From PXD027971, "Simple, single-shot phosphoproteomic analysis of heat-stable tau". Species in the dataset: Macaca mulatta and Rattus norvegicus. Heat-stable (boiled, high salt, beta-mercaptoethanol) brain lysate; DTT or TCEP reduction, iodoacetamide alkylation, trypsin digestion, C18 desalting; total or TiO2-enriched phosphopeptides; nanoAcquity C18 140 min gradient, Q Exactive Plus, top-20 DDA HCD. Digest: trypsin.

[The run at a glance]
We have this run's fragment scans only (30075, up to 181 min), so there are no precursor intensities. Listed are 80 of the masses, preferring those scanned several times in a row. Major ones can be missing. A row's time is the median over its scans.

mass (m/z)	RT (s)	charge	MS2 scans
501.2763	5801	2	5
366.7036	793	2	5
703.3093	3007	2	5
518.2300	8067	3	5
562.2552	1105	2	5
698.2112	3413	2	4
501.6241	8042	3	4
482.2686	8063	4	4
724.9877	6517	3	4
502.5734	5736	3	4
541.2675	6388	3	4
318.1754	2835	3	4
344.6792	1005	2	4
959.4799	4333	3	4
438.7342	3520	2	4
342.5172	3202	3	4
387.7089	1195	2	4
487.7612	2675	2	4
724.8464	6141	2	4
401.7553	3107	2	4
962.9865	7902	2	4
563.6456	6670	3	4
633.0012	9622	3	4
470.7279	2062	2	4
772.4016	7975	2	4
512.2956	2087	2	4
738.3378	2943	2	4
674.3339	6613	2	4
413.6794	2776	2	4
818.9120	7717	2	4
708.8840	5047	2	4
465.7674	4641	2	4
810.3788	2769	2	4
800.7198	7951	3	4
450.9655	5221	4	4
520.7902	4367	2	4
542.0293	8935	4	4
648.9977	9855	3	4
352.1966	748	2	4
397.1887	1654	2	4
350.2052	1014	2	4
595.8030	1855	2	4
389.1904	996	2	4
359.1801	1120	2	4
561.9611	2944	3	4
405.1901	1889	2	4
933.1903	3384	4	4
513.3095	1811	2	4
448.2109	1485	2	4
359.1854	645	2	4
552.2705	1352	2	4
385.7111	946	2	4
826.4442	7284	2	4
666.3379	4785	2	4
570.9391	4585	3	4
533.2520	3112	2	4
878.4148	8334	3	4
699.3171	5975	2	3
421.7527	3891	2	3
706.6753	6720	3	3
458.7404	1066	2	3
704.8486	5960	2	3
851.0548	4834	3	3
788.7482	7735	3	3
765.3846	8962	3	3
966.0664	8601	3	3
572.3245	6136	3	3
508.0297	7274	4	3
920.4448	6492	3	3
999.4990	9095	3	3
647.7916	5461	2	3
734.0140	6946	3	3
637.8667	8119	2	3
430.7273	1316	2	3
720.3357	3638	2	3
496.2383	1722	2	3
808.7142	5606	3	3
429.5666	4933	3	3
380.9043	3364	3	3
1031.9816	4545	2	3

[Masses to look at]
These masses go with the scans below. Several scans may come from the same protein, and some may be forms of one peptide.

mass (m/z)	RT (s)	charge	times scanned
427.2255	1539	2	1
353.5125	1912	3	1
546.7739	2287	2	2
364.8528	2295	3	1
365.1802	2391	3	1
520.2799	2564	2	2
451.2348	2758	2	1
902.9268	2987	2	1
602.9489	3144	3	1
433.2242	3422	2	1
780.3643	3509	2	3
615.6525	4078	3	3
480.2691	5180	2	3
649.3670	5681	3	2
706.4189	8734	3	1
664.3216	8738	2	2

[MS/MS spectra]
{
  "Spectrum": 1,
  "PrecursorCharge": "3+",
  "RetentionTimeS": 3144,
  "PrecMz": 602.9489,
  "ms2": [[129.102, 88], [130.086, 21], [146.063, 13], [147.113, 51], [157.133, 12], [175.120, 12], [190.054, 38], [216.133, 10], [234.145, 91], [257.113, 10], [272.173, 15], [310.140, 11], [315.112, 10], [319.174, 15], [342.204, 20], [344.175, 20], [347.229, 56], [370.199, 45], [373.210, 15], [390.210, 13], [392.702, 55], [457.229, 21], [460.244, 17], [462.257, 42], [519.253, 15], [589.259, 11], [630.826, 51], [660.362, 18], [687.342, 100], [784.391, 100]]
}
Explained peaks:
175.120  y1
310.140  internal PPN(deam)
319.174  y3
344.175  y7^2
390.210  y4
392.702  y8^2
519.253  y5
589.259  b6-18
687.342  y7
784.391  y8
Peptide: EPAPPN(deam)GSAAEPPAEAGSR selected as M+1
Reliability: 0.90

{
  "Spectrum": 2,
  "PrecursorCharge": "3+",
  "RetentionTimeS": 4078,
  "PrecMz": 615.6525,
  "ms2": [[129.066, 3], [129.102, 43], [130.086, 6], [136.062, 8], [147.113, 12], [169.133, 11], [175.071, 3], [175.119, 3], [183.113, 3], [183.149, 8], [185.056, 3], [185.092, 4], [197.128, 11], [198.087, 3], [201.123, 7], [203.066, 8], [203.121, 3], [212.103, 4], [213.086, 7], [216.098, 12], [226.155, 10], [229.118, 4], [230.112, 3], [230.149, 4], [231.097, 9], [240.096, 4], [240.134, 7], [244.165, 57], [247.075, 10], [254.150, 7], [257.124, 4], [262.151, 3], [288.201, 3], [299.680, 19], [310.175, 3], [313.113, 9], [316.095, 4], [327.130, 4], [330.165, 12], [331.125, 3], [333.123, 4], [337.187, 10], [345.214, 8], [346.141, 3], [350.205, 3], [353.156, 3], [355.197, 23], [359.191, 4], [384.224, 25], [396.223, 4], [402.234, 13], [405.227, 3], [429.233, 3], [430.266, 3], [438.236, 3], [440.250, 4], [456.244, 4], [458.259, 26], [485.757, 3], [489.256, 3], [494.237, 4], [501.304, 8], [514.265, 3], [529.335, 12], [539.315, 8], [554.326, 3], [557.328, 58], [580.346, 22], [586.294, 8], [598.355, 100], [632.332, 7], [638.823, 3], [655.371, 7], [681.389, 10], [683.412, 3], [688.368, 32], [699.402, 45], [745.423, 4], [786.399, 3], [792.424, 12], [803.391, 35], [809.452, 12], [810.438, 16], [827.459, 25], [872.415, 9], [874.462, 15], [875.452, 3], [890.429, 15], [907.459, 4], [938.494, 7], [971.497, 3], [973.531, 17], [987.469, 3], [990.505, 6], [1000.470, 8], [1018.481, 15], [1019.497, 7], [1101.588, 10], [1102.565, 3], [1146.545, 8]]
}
Explained peaks:
129.102  y1-18
130.086  y1-17
147.113  y1
169.133  internal PV-28
175.071  internal N(deam)S-28
185.056  internal N(deam)S-18
197.128  internal PV
198.087  internal SQ-18
201.123  internal EV-28
203.066  internal N(deam)S
212.103  internal QT-18
213.086  internal TE-18
216.098  internal SQ
226.155  y2-18
229.118  internal EV
230.112  internal QT
230.149  b2
231.097  internal TE
244.165  y2
247.075  internal MN(deam)
254.150  internal PVG
257.124  internal QQ
299.680  y6^2
313.113  internal N(deam)SQ-18
330.165  internal TEV
331.125  internal N(deam)SQ
345.214  y3
346.141  internal VMN(deam)
350.205  y7^2
355.197  internal TPVG
359.191  b3
384.224  y4-18
402.234  y4
405.227  y8-18^2
429.233  internal TEVV
430.266  a4
440.250  b4-18
458.259  b4
501.304  y5
529.335  a5
539.315  b5-18
557.328  b5
580.346  y6-18
598.355  y6
681.389  y7-18
688.368  b6
699.402  y7
803.391  b7
809.452  y8-18
810.438  y8-17
827.459  y8
872.415  b8-18
890.429  b8
938.494  y9-17
1000.470  b9-18
1018.481  b9
1146.545  b10
Peptide: KTEVVMN(deam)SQQTPVGTPK
Reliability: 0.99

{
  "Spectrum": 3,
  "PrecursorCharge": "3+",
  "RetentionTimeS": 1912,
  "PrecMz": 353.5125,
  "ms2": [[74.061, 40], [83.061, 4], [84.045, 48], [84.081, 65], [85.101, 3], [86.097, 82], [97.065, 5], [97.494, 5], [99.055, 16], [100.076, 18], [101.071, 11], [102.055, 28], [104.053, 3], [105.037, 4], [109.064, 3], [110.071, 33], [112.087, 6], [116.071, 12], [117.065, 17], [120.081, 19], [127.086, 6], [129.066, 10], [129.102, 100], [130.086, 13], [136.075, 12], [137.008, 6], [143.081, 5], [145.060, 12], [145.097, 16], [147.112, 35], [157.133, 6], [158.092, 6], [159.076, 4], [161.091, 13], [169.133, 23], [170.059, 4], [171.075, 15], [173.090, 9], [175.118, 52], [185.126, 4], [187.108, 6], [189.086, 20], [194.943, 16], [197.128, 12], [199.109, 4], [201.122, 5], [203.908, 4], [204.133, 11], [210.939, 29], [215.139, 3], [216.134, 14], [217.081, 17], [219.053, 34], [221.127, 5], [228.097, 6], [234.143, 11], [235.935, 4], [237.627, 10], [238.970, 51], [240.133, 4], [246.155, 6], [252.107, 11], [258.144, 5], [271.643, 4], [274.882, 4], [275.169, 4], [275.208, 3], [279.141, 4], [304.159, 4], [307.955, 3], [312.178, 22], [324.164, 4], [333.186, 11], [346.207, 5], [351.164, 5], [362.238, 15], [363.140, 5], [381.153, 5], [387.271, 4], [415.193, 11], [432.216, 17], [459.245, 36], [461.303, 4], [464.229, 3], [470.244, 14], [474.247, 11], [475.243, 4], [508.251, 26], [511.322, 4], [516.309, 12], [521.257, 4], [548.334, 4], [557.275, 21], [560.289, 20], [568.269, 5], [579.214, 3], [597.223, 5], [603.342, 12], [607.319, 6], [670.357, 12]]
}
Explained peaks:
74.061  imm. T
84.045  imm. E-18
86.097  imm. L/I
102.055  imm. E
110.071  imm. H
112.087  imm. R-17
145.097  a2
158.092  y1-17
173.090  b2
175.118  y1
246.155  y2
279.141  y5^2
333.186  y3
470.244  y4
557.275  y5
670.357  y6
Peptide: ATSELSHSAR
Reliability: 0.99

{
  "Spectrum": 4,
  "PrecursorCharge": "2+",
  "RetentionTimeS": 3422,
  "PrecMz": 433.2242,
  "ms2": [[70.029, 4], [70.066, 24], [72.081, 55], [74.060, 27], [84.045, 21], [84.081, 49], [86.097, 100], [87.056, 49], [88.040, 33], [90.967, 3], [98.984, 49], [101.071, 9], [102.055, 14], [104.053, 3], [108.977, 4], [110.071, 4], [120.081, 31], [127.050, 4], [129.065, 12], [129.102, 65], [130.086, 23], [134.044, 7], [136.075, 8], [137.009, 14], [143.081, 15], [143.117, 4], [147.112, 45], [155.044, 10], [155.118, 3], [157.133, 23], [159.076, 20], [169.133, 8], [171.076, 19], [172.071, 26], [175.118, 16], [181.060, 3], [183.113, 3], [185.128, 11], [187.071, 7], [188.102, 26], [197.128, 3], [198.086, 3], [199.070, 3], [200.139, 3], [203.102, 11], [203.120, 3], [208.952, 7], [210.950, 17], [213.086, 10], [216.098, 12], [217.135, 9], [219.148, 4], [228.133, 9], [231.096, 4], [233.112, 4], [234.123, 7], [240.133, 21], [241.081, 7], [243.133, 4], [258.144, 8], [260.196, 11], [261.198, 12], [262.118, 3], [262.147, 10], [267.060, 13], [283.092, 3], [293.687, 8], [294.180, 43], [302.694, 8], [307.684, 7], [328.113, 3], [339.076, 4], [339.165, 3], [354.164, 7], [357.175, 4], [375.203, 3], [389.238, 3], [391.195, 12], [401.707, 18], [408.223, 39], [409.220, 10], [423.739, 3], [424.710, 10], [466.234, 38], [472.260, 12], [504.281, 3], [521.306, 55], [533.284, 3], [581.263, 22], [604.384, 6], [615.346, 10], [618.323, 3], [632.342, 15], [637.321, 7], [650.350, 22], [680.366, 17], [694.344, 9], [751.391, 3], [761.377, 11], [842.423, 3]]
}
Explained peaks:
74.060  imm. T
84.045  imm. E-18
84.081  imm. K-17
86.097  imm. L/I
87.056  a1
102.055  imm. E
120.081  imm. F
129.102  y1-18
130.086  y1-17
147.112  y1
188.102  a2
198.086  b2-18
199.070  b2-17
216.098  b2
294.180  y2
328.113  b3-17
339.165  internal EIN-18
357.175  internal EIN
375.203  internal INF
391.195  y3-17
408.223  y3
424.710  precursor-17^2
504.281  y4-17
521.306  y4
632.342  y5-18
650.350  y5
751.391  y6
Peptide: NTEINFK
Reliability: 0.99

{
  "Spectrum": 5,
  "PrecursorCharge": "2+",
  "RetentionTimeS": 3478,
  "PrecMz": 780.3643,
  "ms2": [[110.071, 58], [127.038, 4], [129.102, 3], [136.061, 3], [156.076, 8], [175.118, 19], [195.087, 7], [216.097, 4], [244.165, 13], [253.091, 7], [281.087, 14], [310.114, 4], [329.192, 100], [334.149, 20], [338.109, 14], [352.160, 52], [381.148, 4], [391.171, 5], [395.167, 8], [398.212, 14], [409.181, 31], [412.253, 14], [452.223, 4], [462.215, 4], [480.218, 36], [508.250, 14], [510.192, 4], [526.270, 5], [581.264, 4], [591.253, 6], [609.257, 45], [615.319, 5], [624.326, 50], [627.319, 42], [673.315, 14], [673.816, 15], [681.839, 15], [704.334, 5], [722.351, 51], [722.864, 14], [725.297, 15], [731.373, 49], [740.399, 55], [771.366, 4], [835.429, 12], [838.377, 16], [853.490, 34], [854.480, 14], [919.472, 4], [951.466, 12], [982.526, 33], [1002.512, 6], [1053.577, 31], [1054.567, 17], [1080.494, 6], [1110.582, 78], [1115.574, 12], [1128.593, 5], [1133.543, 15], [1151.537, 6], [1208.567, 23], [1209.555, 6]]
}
Explained peaks: no ion series assigned
Peptide: no peptide assigned

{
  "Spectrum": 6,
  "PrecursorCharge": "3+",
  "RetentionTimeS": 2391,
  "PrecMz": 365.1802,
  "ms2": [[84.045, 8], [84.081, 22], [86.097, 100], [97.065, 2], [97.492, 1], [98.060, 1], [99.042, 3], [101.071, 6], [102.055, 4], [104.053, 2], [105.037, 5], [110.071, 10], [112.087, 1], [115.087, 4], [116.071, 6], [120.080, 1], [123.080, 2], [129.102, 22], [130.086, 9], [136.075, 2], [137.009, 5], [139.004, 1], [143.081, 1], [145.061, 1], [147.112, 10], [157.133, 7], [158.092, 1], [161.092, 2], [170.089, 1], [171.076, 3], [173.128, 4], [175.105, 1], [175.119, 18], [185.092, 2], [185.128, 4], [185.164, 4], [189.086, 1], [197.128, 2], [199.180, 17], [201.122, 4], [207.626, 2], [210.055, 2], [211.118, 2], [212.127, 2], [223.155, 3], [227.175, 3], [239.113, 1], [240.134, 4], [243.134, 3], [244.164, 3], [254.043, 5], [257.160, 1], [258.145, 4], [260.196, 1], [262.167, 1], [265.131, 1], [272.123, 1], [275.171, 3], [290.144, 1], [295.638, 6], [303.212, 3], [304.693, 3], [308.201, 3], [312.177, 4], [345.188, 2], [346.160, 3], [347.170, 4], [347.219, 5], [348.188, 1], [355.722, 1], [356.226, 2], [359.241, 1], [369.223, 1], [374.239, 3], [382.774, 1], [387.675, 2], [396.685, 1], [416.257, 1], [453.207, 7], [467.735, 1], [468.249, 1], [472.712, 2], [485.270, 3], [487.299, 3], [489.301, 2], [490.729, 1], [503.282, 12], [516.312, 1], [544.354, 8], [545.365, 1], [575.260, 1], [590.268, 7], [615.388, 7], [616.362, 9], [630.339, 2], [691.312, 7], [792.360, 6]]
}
Explained peaks:
86.097  imm. L/I
110.071  imm. H
112.087  imm. R-17
136.075  imm. Y
158.092  y1-17
173.128  a2
175.119  y1
201.122  b2
290.144  y2
295.638  y4^2
346.160  y5^2
387.675  y6-18^2
396.685  y6^2
453.207  y3
490.729  y8^2
590.268  y4
691.312  y5
792.360  y6
Peptide: ISTTTHYN(deam)R
Reliability: 0.99

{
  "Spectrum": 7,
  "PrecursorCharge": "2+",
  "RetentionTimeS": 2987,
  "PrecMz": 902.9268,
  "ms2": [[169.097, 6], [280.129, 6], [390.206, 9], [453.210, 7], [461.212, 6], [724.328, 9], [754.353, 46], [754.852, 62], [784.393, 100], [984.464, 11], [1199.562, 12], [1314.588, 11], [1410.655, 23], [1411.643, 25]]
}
Explained peaks:
169.097  internal PA
280.129  b3-18
390.206  y4
453.210  internal PPNGS
754.353  y16^2
754.852  y16^2 isotope
784.393  y8
984.464  y10
1199.562  y13
1410.655  y15
Peptide: EPAPPNGSAAEPPAEAGSR
Reliability: 0.90

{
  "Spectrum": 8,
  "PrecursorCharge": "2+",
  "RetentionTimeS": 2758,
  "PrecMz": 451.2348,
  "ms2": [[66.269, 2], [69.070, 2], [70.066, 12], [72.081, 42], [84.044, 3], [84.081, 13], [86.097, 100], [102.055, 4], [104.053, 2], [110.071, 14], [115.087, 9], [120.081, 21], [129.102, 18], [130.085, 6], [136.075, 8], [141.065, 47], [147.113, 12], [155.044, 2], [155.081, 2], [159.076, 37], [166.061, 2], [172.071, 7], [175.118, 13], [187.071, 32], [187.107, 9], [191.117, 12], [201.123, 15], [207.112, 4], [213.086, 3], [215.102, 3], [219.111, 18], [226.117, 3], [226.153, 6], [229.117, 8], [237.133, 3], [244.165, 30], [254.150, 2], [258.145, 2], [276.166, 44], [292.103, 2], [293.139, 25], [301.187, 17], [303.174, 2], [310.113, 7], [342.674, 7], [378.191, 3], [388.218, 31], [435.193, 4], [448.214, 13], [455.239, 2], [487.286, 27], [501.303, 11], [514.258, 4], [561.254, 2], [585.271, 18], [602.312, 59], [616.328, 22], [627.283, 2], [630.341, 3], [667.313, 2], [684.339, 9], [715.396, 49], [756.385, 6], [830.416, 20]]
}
Explained peaks: no ion series assigned
Peptide: none found

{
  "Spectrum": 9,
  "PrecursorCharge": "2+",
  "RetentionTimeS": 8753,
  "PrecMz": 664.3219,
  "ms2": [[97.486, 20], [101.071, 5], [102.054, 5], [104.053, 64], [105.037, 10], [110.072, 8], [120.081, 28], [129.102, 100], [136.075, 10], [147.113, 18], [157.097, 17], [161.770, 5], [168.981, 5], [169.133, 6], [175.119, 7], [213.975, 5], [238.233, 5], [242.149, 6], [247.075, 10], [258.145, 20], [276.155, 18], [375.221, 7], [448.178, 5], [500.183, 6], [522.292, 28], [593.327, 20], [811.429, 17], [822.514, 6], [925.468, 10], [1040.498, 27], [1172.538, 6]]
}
Explained peaks:
102.054  imm. E
104.053  imm. M
120.081  imm. F
129.102  a2
147.113  y1
157.097  b2
247.075  internal MD
258.145  y2-18
276.155  y2
375.221  y3
448.178  internal DNFA
500.183  b5-17
522.292  y4
593.327  y5
811.429  y7
925.468  y8
1040.498  y9
Peptide: GVMDNFAAFVEK
Reliability: 0.99

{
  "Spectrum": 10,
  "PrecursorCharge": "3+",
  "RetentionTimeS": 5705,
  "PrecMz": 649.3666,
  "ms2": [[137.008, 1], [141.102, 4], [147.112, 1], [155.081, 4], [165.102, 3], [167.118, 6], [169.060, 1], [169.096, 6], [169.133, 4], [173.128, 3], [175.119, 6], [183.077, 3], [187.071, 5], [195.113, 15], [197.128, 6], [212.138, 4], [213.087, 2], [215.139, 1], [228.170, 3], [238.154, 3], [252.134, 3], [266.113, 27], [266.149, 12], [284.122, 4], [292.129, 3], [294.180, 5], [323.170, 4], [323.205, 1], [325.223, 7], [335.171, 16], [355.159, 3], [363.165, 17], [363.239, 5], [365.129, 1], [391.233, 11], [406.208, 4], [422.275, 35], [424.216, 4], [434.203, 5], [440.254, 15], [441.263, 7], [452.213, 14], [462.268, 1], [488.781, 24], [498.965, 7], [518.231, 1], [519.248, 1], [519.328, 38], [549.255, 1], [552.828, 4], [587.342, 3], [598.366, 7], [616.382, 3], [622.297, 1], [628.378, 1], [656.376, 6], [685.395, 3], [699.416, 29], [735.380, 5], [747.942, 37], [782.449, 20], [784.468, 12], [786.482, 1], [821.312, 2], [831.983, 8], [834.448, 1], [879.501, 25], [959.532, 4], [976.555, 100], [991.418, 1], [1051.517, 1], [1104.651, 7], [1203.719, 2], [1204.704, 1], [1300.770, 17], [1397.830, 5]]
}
Explained peaks:
141.102  internal PA-28
155.081  internal GP
167.118  internal PP-28
169.060  b2-18
169.096  internal PA
169.133  internal PV-28
175.119  y1
187.071  b2
195.113  internal PP
197.128  internal PV
228.170  internal VK
252.134  internal GPP
266.113  b3-18
266.149  internal PPA
284.122  b3
294.180  internal PPV
323.170  internal GPPA
323.205  internal KPP
325.223  internal PVK
363.165  b4-18
391.233  internal PPPV
422.275  internal PPVK
424.216  a5
434.203  b5-18
440.254  y8^2
452.213  b5
488.781  y9^2
519.328  internal PPPVK
552.828  y10^2
587.342  y17^3
598.366  y5
616.382  internal PPPVKP
685.395  y6
699.416  y13^2
747.942  y14^2
782.449  y7
831.983  y16^2
879.501  y8
959.532  y9-17
976.555  y9
1104.651  y10
1203.719  y11
1300.770  y12
1397.830  y13
Peptide: EGPPAPPPVKPPPSPVNIR
Reliability: 0.99

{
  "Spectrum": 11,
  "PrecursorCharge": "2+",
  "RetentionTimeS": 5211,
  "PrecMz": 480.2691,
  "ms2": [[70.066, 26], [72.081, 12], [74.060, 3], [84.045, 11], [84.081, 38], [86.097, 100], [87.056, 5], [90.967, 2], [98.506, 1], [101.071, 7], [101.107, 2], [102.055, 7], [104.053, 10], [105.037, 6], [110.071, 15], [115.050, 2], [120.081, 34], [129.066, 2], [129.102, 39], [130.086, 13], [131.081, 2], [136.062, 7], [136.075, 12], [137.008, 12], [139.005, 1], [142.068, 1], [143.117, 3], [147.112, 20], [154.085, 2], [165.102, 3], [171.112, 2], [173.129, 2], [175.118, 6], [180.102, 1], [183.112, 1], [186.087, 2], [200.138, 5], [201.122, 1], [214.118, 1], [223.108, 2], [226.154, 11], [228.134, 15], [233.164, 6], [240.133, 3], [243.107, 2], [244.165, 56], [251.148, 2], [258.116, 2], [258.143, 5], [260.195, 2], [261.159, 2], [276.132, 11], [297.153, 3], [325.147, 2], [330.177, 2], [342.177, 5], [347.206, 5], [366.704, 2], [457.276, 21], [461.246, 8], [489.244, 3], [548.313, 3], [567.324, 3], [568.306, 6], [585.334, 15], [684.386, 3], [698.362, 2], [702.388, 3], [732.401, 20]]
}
Explained peaks:
70.066  imm. P
72.081  imm. V
84.045  imm. Q-17
84.081  imm. K-17
86.097  imm. L/I
87.056  a2
101.071  imm. Q
101.107  imm. K
115.050  b2
120.081  imm. F
129.102  y1-18
130.086  y1-17
143.117  internal GL-28
147.112  y1
171.112  internal GL
186.087  internal QG
200.138  a3
214.118  internal GGV
226.154  y2-18
228.134  b3
233.164  internal LF-28
243.107  internal QGG
244.165  y2
261.159  internal LF
276.132  internal FQ
342.177  internal QGGV
366.704  y7^2
457.276  y5
568.306  y6-17
585.334  y6
698.362  b8-18
732.401  y7
Peptide: GGLFQGGVPK
Reliability: 0.99

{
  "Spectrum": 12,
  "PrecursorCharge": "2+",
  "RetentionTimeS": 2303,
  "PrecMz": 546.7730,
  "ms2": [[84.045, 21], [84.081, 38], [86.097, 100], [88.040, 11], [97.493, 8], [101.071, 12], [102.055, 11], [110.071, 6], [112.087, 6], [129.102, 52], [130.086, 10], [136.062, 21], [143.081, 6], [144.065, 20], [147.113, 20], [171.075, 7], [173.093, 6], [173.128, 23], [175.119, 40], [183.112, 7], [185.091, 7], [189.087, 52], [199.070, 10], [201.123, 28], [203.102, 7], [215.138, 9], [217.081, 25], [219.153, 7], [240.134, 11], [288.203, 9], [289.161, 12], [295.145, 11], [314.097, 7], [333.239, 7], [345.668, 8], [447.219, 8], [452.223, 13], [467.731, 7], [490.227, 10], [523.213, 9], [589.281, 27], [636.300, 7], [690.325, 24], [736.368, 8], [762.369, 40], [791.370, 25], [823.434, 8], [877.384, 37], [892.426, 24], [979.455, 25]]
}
Compared with scan 6, this peptide measures about 0.99 Da lighter. Recurring here: scan 6's b2 and y1. Moved by the same mass, divided by the ion's charge: that scan's y2 to 289.161, y3 to 452.223, y4 to 589.281, y4^2 to 295.145, y5 to 690.325.
Explained peaks:
86.097  imm. L/I
110.071  imm. H
112.087  imm. R-17
171.075  internal ST-18
173.128  a2
175.119  y1
183.112  b2-18
185.091  internal TT-18
189.087  internal ST
201.123  b2
203.102  internal TT
289.161  y2
295.145  y4^2
345.668  y5^2
452.223  y3
490.227  y8^2
589.281  y4
690.325  y5
791.370  y6
892.426  y7
979.455  y8
Peptide: ISTTTHYNR
Reliability: 0.99

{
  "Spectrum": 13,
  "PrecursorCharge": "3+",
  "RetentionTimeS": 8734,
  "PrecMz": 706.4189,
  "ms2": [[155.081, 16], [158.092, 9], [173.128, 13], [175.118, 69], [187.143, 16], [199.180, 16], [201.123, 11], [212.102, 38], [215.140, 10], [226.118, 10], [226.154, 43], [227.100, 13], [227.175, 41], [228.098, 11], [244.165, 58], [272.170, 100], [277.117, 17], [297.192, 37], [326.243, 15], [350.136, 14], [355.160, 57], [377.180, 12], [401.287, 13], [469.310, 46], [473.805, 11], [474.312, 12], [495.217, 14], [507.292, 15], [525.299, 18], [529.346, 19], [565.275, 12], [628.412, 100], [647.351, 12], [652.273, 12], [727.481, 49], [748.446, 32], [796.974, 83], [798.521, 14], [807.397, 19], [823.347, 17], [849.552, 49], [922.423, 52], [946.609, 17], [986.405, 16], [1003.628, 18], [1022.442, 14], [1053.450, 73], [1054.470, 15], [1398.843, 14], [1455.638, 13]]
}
Explained peaks:
155.081  b2
212.102  b3
226.118  internal AGP
226.154  y2-18
244.165  y2
469.310  y4
473.805  y9^2
507.292  b6-18
525.299  b6
748.446  y16^2
796.974  y17^2
849.552  y8
946.609  y9
1003.628  y10
1398.843  y15
Peptide: GPGLSLPPPIGGAGPPLGLPKPK
Reliability: 0.90

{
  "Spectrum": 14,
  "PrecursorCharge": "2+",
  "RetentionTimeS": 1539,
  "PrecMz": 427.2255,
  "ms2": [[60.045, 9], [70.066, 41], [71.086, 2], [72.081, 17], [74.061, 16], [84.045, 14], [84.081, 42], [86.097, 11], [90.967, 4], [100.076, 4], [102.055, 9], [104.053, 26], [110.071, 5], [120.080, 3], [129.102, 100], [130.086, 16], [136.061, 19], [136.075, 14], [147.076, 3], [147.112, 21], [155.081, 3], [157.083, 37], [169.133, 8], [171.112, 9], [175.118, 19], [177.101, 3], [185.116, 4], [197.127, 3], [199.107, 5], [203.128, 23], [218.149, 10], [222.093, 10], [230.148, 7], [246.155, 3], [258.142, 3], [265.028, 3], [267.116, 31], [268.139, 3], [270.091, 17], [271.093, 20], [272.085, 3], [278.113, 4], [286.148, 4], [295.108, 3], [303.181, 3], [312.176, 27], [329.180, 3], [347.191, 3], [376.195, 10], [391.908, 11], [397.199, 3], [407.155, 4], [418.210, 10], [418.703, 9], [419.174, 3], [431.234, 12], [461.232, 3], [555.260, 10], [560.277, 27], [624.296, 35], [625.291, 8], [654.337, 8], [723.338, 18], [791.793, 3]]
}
Explained peaks:
74.061  a1
84.045  imm. E-18
84.081  imm. K-17
102.055  imm. E
129.102  y1-18
130.086  y1-17
136.075  imm. Y
147.112  y1
218.149  y2
230.148  b2
329.180  y3-18
347.191  y3
461.232  y4
624.296  y5
Peptide: TKYNEAK
Reliability: 0.90

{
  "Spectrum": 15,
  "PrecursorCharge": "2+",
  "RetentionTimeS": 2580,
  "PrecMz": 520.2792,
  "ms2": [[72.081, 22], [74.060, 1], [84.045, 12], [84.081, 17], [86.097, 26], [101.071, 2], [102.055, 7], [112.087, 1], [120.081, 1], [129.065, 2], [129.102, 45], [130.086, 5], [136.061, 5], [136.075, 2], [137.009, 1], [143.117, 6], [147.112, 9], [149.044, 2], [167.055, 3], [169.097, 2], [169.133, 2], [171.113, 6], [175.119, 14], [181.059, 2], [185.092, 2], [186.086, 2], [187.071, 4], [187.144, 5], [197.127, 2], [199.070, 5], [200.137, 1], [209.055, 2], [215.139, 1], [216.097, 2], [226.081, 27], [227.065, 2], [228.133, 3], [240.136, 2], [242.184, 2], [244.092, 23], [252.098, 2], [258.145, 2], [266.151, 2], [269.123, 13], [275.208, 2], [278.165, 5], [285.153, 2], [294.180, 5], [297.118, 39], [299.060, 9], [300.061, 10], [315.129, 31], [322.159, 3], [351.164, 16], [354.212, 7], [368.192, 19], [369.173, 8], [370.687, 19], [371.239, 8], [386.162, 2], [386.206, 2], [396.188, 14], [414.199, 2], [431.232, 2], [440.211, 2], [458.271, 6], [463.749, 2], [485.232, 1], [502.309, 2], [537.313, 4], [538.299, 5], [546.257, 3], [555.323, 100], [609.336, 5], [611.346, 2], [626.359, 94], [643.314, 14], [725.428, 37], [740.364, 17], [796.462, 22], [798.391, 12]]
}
Explained peaks:
72.081  imm. V
84.045  imm. E-18
102.055  a1
112.087  imm. R-17
143.117  internal AV-28
169.097  internal AP
169.133  internal PV-28
171.113  internal AV
175.119  y1
185.092  internal PS
186.086  internal NA
197.127  internal PV
216.097  a2
226.081  b2-18
227.065  b2-17
244.092  b2
278.165  y5^2
285.153  internal NAV
297.118  b3-18
315.129  b3
354.212  y3-17
371.239  y3
396.188  b4-18
414.199  b4
458.271  y4
485.232  b5
537.313  y5-18
538.299  y5-17
555.323  y5
609.336  y6-17
626.359  y6
725.428  y7
796.462  y8
Peptide: ENAVAPSPVR
Reliability: 0.99
Another precursor seems to contribute: EGIPPDQQR (2+), giving b2 187.071, y3 431.232, y4 546.257, y5 643.314, y6 740.364

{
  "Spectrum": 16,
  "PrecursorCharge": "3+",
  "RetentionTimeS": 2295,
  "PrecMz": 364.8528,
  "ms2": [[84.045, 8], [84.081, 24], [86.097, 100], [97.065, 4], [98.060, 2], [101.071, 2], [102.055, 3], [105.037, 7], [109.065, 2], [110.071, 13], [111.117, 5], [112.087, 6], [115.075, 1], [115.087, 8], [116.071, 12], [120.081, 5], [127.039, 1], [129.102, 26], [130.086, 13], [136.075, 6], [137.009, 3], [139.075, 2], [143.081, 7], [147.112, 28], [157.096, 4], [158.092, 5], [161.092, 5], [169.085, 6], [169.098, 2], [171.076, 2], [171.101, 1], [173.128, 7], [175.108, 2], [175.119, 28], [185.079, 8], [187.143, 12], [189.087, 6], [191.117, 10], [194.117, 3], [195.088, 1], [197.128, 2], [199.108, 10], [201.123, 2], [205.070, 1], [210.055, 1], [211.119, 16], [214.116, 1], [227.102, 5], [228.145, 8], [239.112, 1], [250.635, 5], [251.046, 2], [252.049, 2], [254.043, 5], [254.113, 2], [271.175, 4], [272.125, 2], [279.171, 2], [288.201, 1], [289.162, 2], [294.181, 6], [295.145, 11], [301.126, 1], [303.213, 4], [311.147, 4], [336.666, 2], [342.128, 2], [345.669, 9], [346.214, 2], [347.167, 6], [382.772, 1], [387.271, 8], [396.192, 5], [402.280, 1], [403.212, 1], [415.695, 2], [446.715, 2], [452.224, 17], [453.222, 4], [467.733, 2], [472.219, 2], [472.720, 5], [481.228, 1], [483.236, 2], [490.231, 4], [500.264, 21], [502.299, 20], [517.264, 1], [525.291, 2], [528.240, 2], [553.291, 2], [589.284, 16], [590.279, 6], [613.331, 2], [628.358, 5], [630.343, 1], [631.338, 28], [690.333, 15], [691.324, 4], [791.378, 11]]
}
Same neutral mass as scan 12, at another charge and at about the same time. The peaks in common include that scan's y2, y3, y4, y4^2, y5, y5^2, y6 and y8^2.
Explained peaks:
86.097  imm. L/I
110.071  imm. H
112.087  imm. R-17
136.075  imm. Y
158.092  y1-17
173.128  a2
175.119  y1
201.123  b2
289.162  y2
295.145  y4^2
336.666  y5-18^2
345.669  y5^2
396.192  y6^2
446.715  y7^2
452.224  y3
481.228  y8-18^2
490.231  y8^2
589.284  y4
690.333  y5
791.378  y6
Peptide: ISTTTHYNR
Reliability: 0.99

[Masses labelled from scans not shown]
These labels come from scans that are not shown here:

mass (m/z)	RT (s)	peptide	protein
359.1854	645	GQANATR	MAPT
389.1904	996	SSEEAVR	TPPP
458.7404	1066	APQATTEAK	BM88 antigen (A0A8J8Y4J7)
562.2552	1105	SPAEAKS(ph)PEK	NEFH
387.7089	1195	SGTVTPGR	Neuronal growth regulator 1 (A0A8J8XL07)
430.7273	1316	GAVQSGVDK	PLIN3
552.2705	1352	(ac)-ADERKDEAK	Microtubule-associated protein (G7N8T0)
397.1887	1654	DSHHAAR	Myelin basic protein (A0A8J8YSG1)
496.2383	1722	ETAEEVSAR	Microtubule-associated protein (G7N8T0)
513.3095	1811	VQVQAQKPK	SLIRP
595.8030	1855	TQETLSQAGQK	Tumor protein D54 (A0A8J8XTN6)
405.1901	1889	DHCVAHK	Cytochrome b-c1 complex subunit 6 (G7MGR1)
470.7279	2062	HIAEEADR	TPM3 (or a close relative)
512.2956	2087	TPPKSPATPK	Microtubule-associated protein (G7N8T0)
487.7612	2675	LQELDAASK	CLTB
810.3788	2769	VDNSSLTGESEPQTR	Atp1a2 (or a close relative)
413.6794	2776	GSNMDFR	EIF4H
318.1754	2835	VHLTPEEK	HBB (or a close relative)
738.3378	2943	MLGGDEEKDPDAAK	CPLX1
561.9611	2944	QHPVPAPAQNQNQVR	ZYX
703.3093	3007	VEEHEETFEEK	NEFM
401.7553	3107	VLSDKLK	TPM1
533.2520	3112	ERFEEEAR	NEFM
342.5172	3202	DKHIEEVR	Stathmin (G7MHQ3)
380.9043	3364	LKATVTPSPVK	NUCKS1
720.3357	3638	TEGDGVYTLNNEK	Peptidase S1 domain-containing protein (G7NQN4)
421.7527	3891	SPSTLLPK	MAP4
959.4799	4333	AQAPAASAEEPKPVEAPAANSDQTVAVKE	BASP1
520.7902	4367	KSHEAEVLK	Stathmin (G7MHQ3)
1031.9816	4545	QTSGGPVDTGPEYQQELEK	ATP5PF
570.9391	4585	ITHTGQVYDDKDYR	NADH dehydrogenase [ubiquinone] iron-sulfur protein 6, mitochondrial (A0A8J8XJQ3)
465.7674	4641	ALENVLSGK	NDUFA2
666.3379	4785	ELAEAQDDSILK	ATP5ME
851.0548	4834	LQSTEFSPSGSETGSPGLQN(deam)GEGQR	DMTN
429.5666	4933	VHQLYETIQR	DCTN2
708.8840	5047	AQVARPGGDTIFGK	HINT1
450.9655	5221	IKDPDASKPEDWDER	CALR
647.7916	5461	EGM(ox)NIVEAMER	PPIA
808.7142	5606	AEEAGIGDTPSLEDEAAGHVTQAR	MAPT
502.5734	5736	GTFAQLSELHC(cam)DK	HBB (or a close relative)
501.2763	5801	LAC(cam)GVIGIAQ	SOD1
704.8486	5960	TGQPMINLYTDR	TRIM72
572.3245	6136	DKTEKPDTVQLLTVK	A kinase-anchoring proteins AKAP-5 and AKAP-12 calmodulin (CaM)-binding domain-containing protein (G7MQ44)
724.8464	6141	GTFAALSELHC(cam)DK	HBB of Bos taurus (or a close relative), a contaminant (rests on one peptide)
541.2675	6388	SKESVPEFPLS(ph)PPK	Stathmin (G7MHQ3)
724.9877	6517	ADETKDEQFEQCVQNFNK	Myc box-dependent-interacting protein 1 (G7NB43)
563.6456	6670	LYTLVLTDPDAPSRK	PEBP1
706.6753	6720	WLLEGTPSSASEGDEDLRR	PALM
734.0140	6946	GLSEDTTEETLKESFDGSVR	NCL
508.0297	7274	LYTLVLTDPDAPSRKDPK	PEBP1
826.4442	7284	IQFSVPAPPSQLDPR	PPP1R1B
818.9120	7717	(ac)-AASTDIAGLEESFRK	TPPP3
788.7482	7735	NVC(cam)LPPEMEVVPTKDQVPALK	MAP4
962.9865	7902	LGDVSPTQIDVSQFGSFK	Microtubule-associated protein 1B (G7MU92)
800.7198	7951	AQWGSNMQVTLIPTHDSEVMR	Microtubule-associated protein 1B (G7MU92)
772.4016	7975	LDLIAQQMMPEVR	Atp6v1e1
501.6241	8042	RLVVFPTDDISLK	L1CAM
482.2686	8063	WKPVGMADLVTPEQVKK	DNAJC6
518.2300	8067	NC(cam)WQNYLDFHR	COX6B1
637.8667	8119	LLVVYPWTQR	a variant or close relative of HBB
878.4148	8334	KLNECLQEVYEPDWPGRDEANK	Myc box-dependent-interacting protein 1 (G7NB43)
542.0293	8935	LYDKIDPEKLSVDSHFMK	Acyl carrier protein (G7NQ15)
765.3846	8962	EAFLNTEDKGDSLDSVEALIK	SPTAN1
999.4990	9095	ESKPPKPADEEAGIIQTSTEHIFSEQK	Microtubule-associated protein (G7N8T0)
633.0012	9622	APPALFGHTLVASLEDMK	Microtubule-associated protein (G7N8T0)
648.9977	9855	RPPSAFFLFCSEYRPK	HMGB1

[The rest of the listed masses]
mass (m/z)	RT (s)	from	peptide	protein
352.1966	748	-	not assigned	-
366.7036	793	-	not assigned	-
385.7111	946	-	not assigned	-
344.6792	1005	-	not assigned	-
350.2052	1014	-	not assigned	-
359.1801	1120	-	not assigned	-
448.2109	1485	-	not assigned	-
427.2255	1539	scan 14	TKYNEAK	PTPRZ1
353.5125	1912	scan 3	ATSELSHSAR	PTPRZ1
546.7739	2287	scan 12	ISTTTHYNR	PTPRZ1
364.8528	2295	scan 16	ISTTTHYNR	PTPRZ1
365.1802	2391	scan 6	ISTTTHYN(deam)R	PTPRZ1
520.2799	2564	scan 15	ENAVAPSPVR	PALM
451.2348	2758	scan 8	not assigned	-
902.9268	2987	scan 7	EPAPPNGSAAEPPAEAGSR	PALM
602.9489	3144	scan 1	EPAPPN(deam)GSAAEPPAEAGSR selected as M+1	PALM
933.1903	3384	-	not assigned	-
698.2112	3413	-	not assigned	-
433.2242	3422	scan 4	NTEINFK	FABP3
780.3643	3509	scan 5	not assigned	-
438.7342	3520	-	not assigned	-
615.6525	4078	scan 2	KTEVVMN(deam)SQQTPVGTPK	PALM
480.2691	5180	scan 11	GGLFQGGVPK	WIPF2
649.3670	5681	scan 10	EGPPAPPPVKPPPSPVNIR	WIPF2
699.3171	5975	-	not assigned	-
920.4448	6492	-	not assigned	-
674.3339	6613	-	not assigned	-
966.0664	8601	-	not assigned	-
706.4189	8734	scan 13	GPGLSLPPPIGGAGPPLGLPKPK	PRCC
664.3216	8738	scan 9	GVMDNFAAFVEK	ALB

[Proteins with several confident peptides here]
- Scans 1, 2, 7 and 15: 3 peptides of Paralemmin-1 (PALM, A0A1D5QN16). These scans cover residues 110-119, 131-147 and 339-357 of its 387 residues.
- Scans 3, 6, 12, 14 and 16: 3 peptides of Receptor-type tyrosine-protein phosphatase zeta (PTPRZ1, F7DJJ9). These scans cover residues 461-469, 472-478 and 1401-1410 of its 2319 residues.
- Scans 10 and 11: 2 peptides of WAS/WASL-interacting protein family member 2 (WIPF2, G7NI88). These scans cover residues 85-94 and 222-240 of its 440 residues.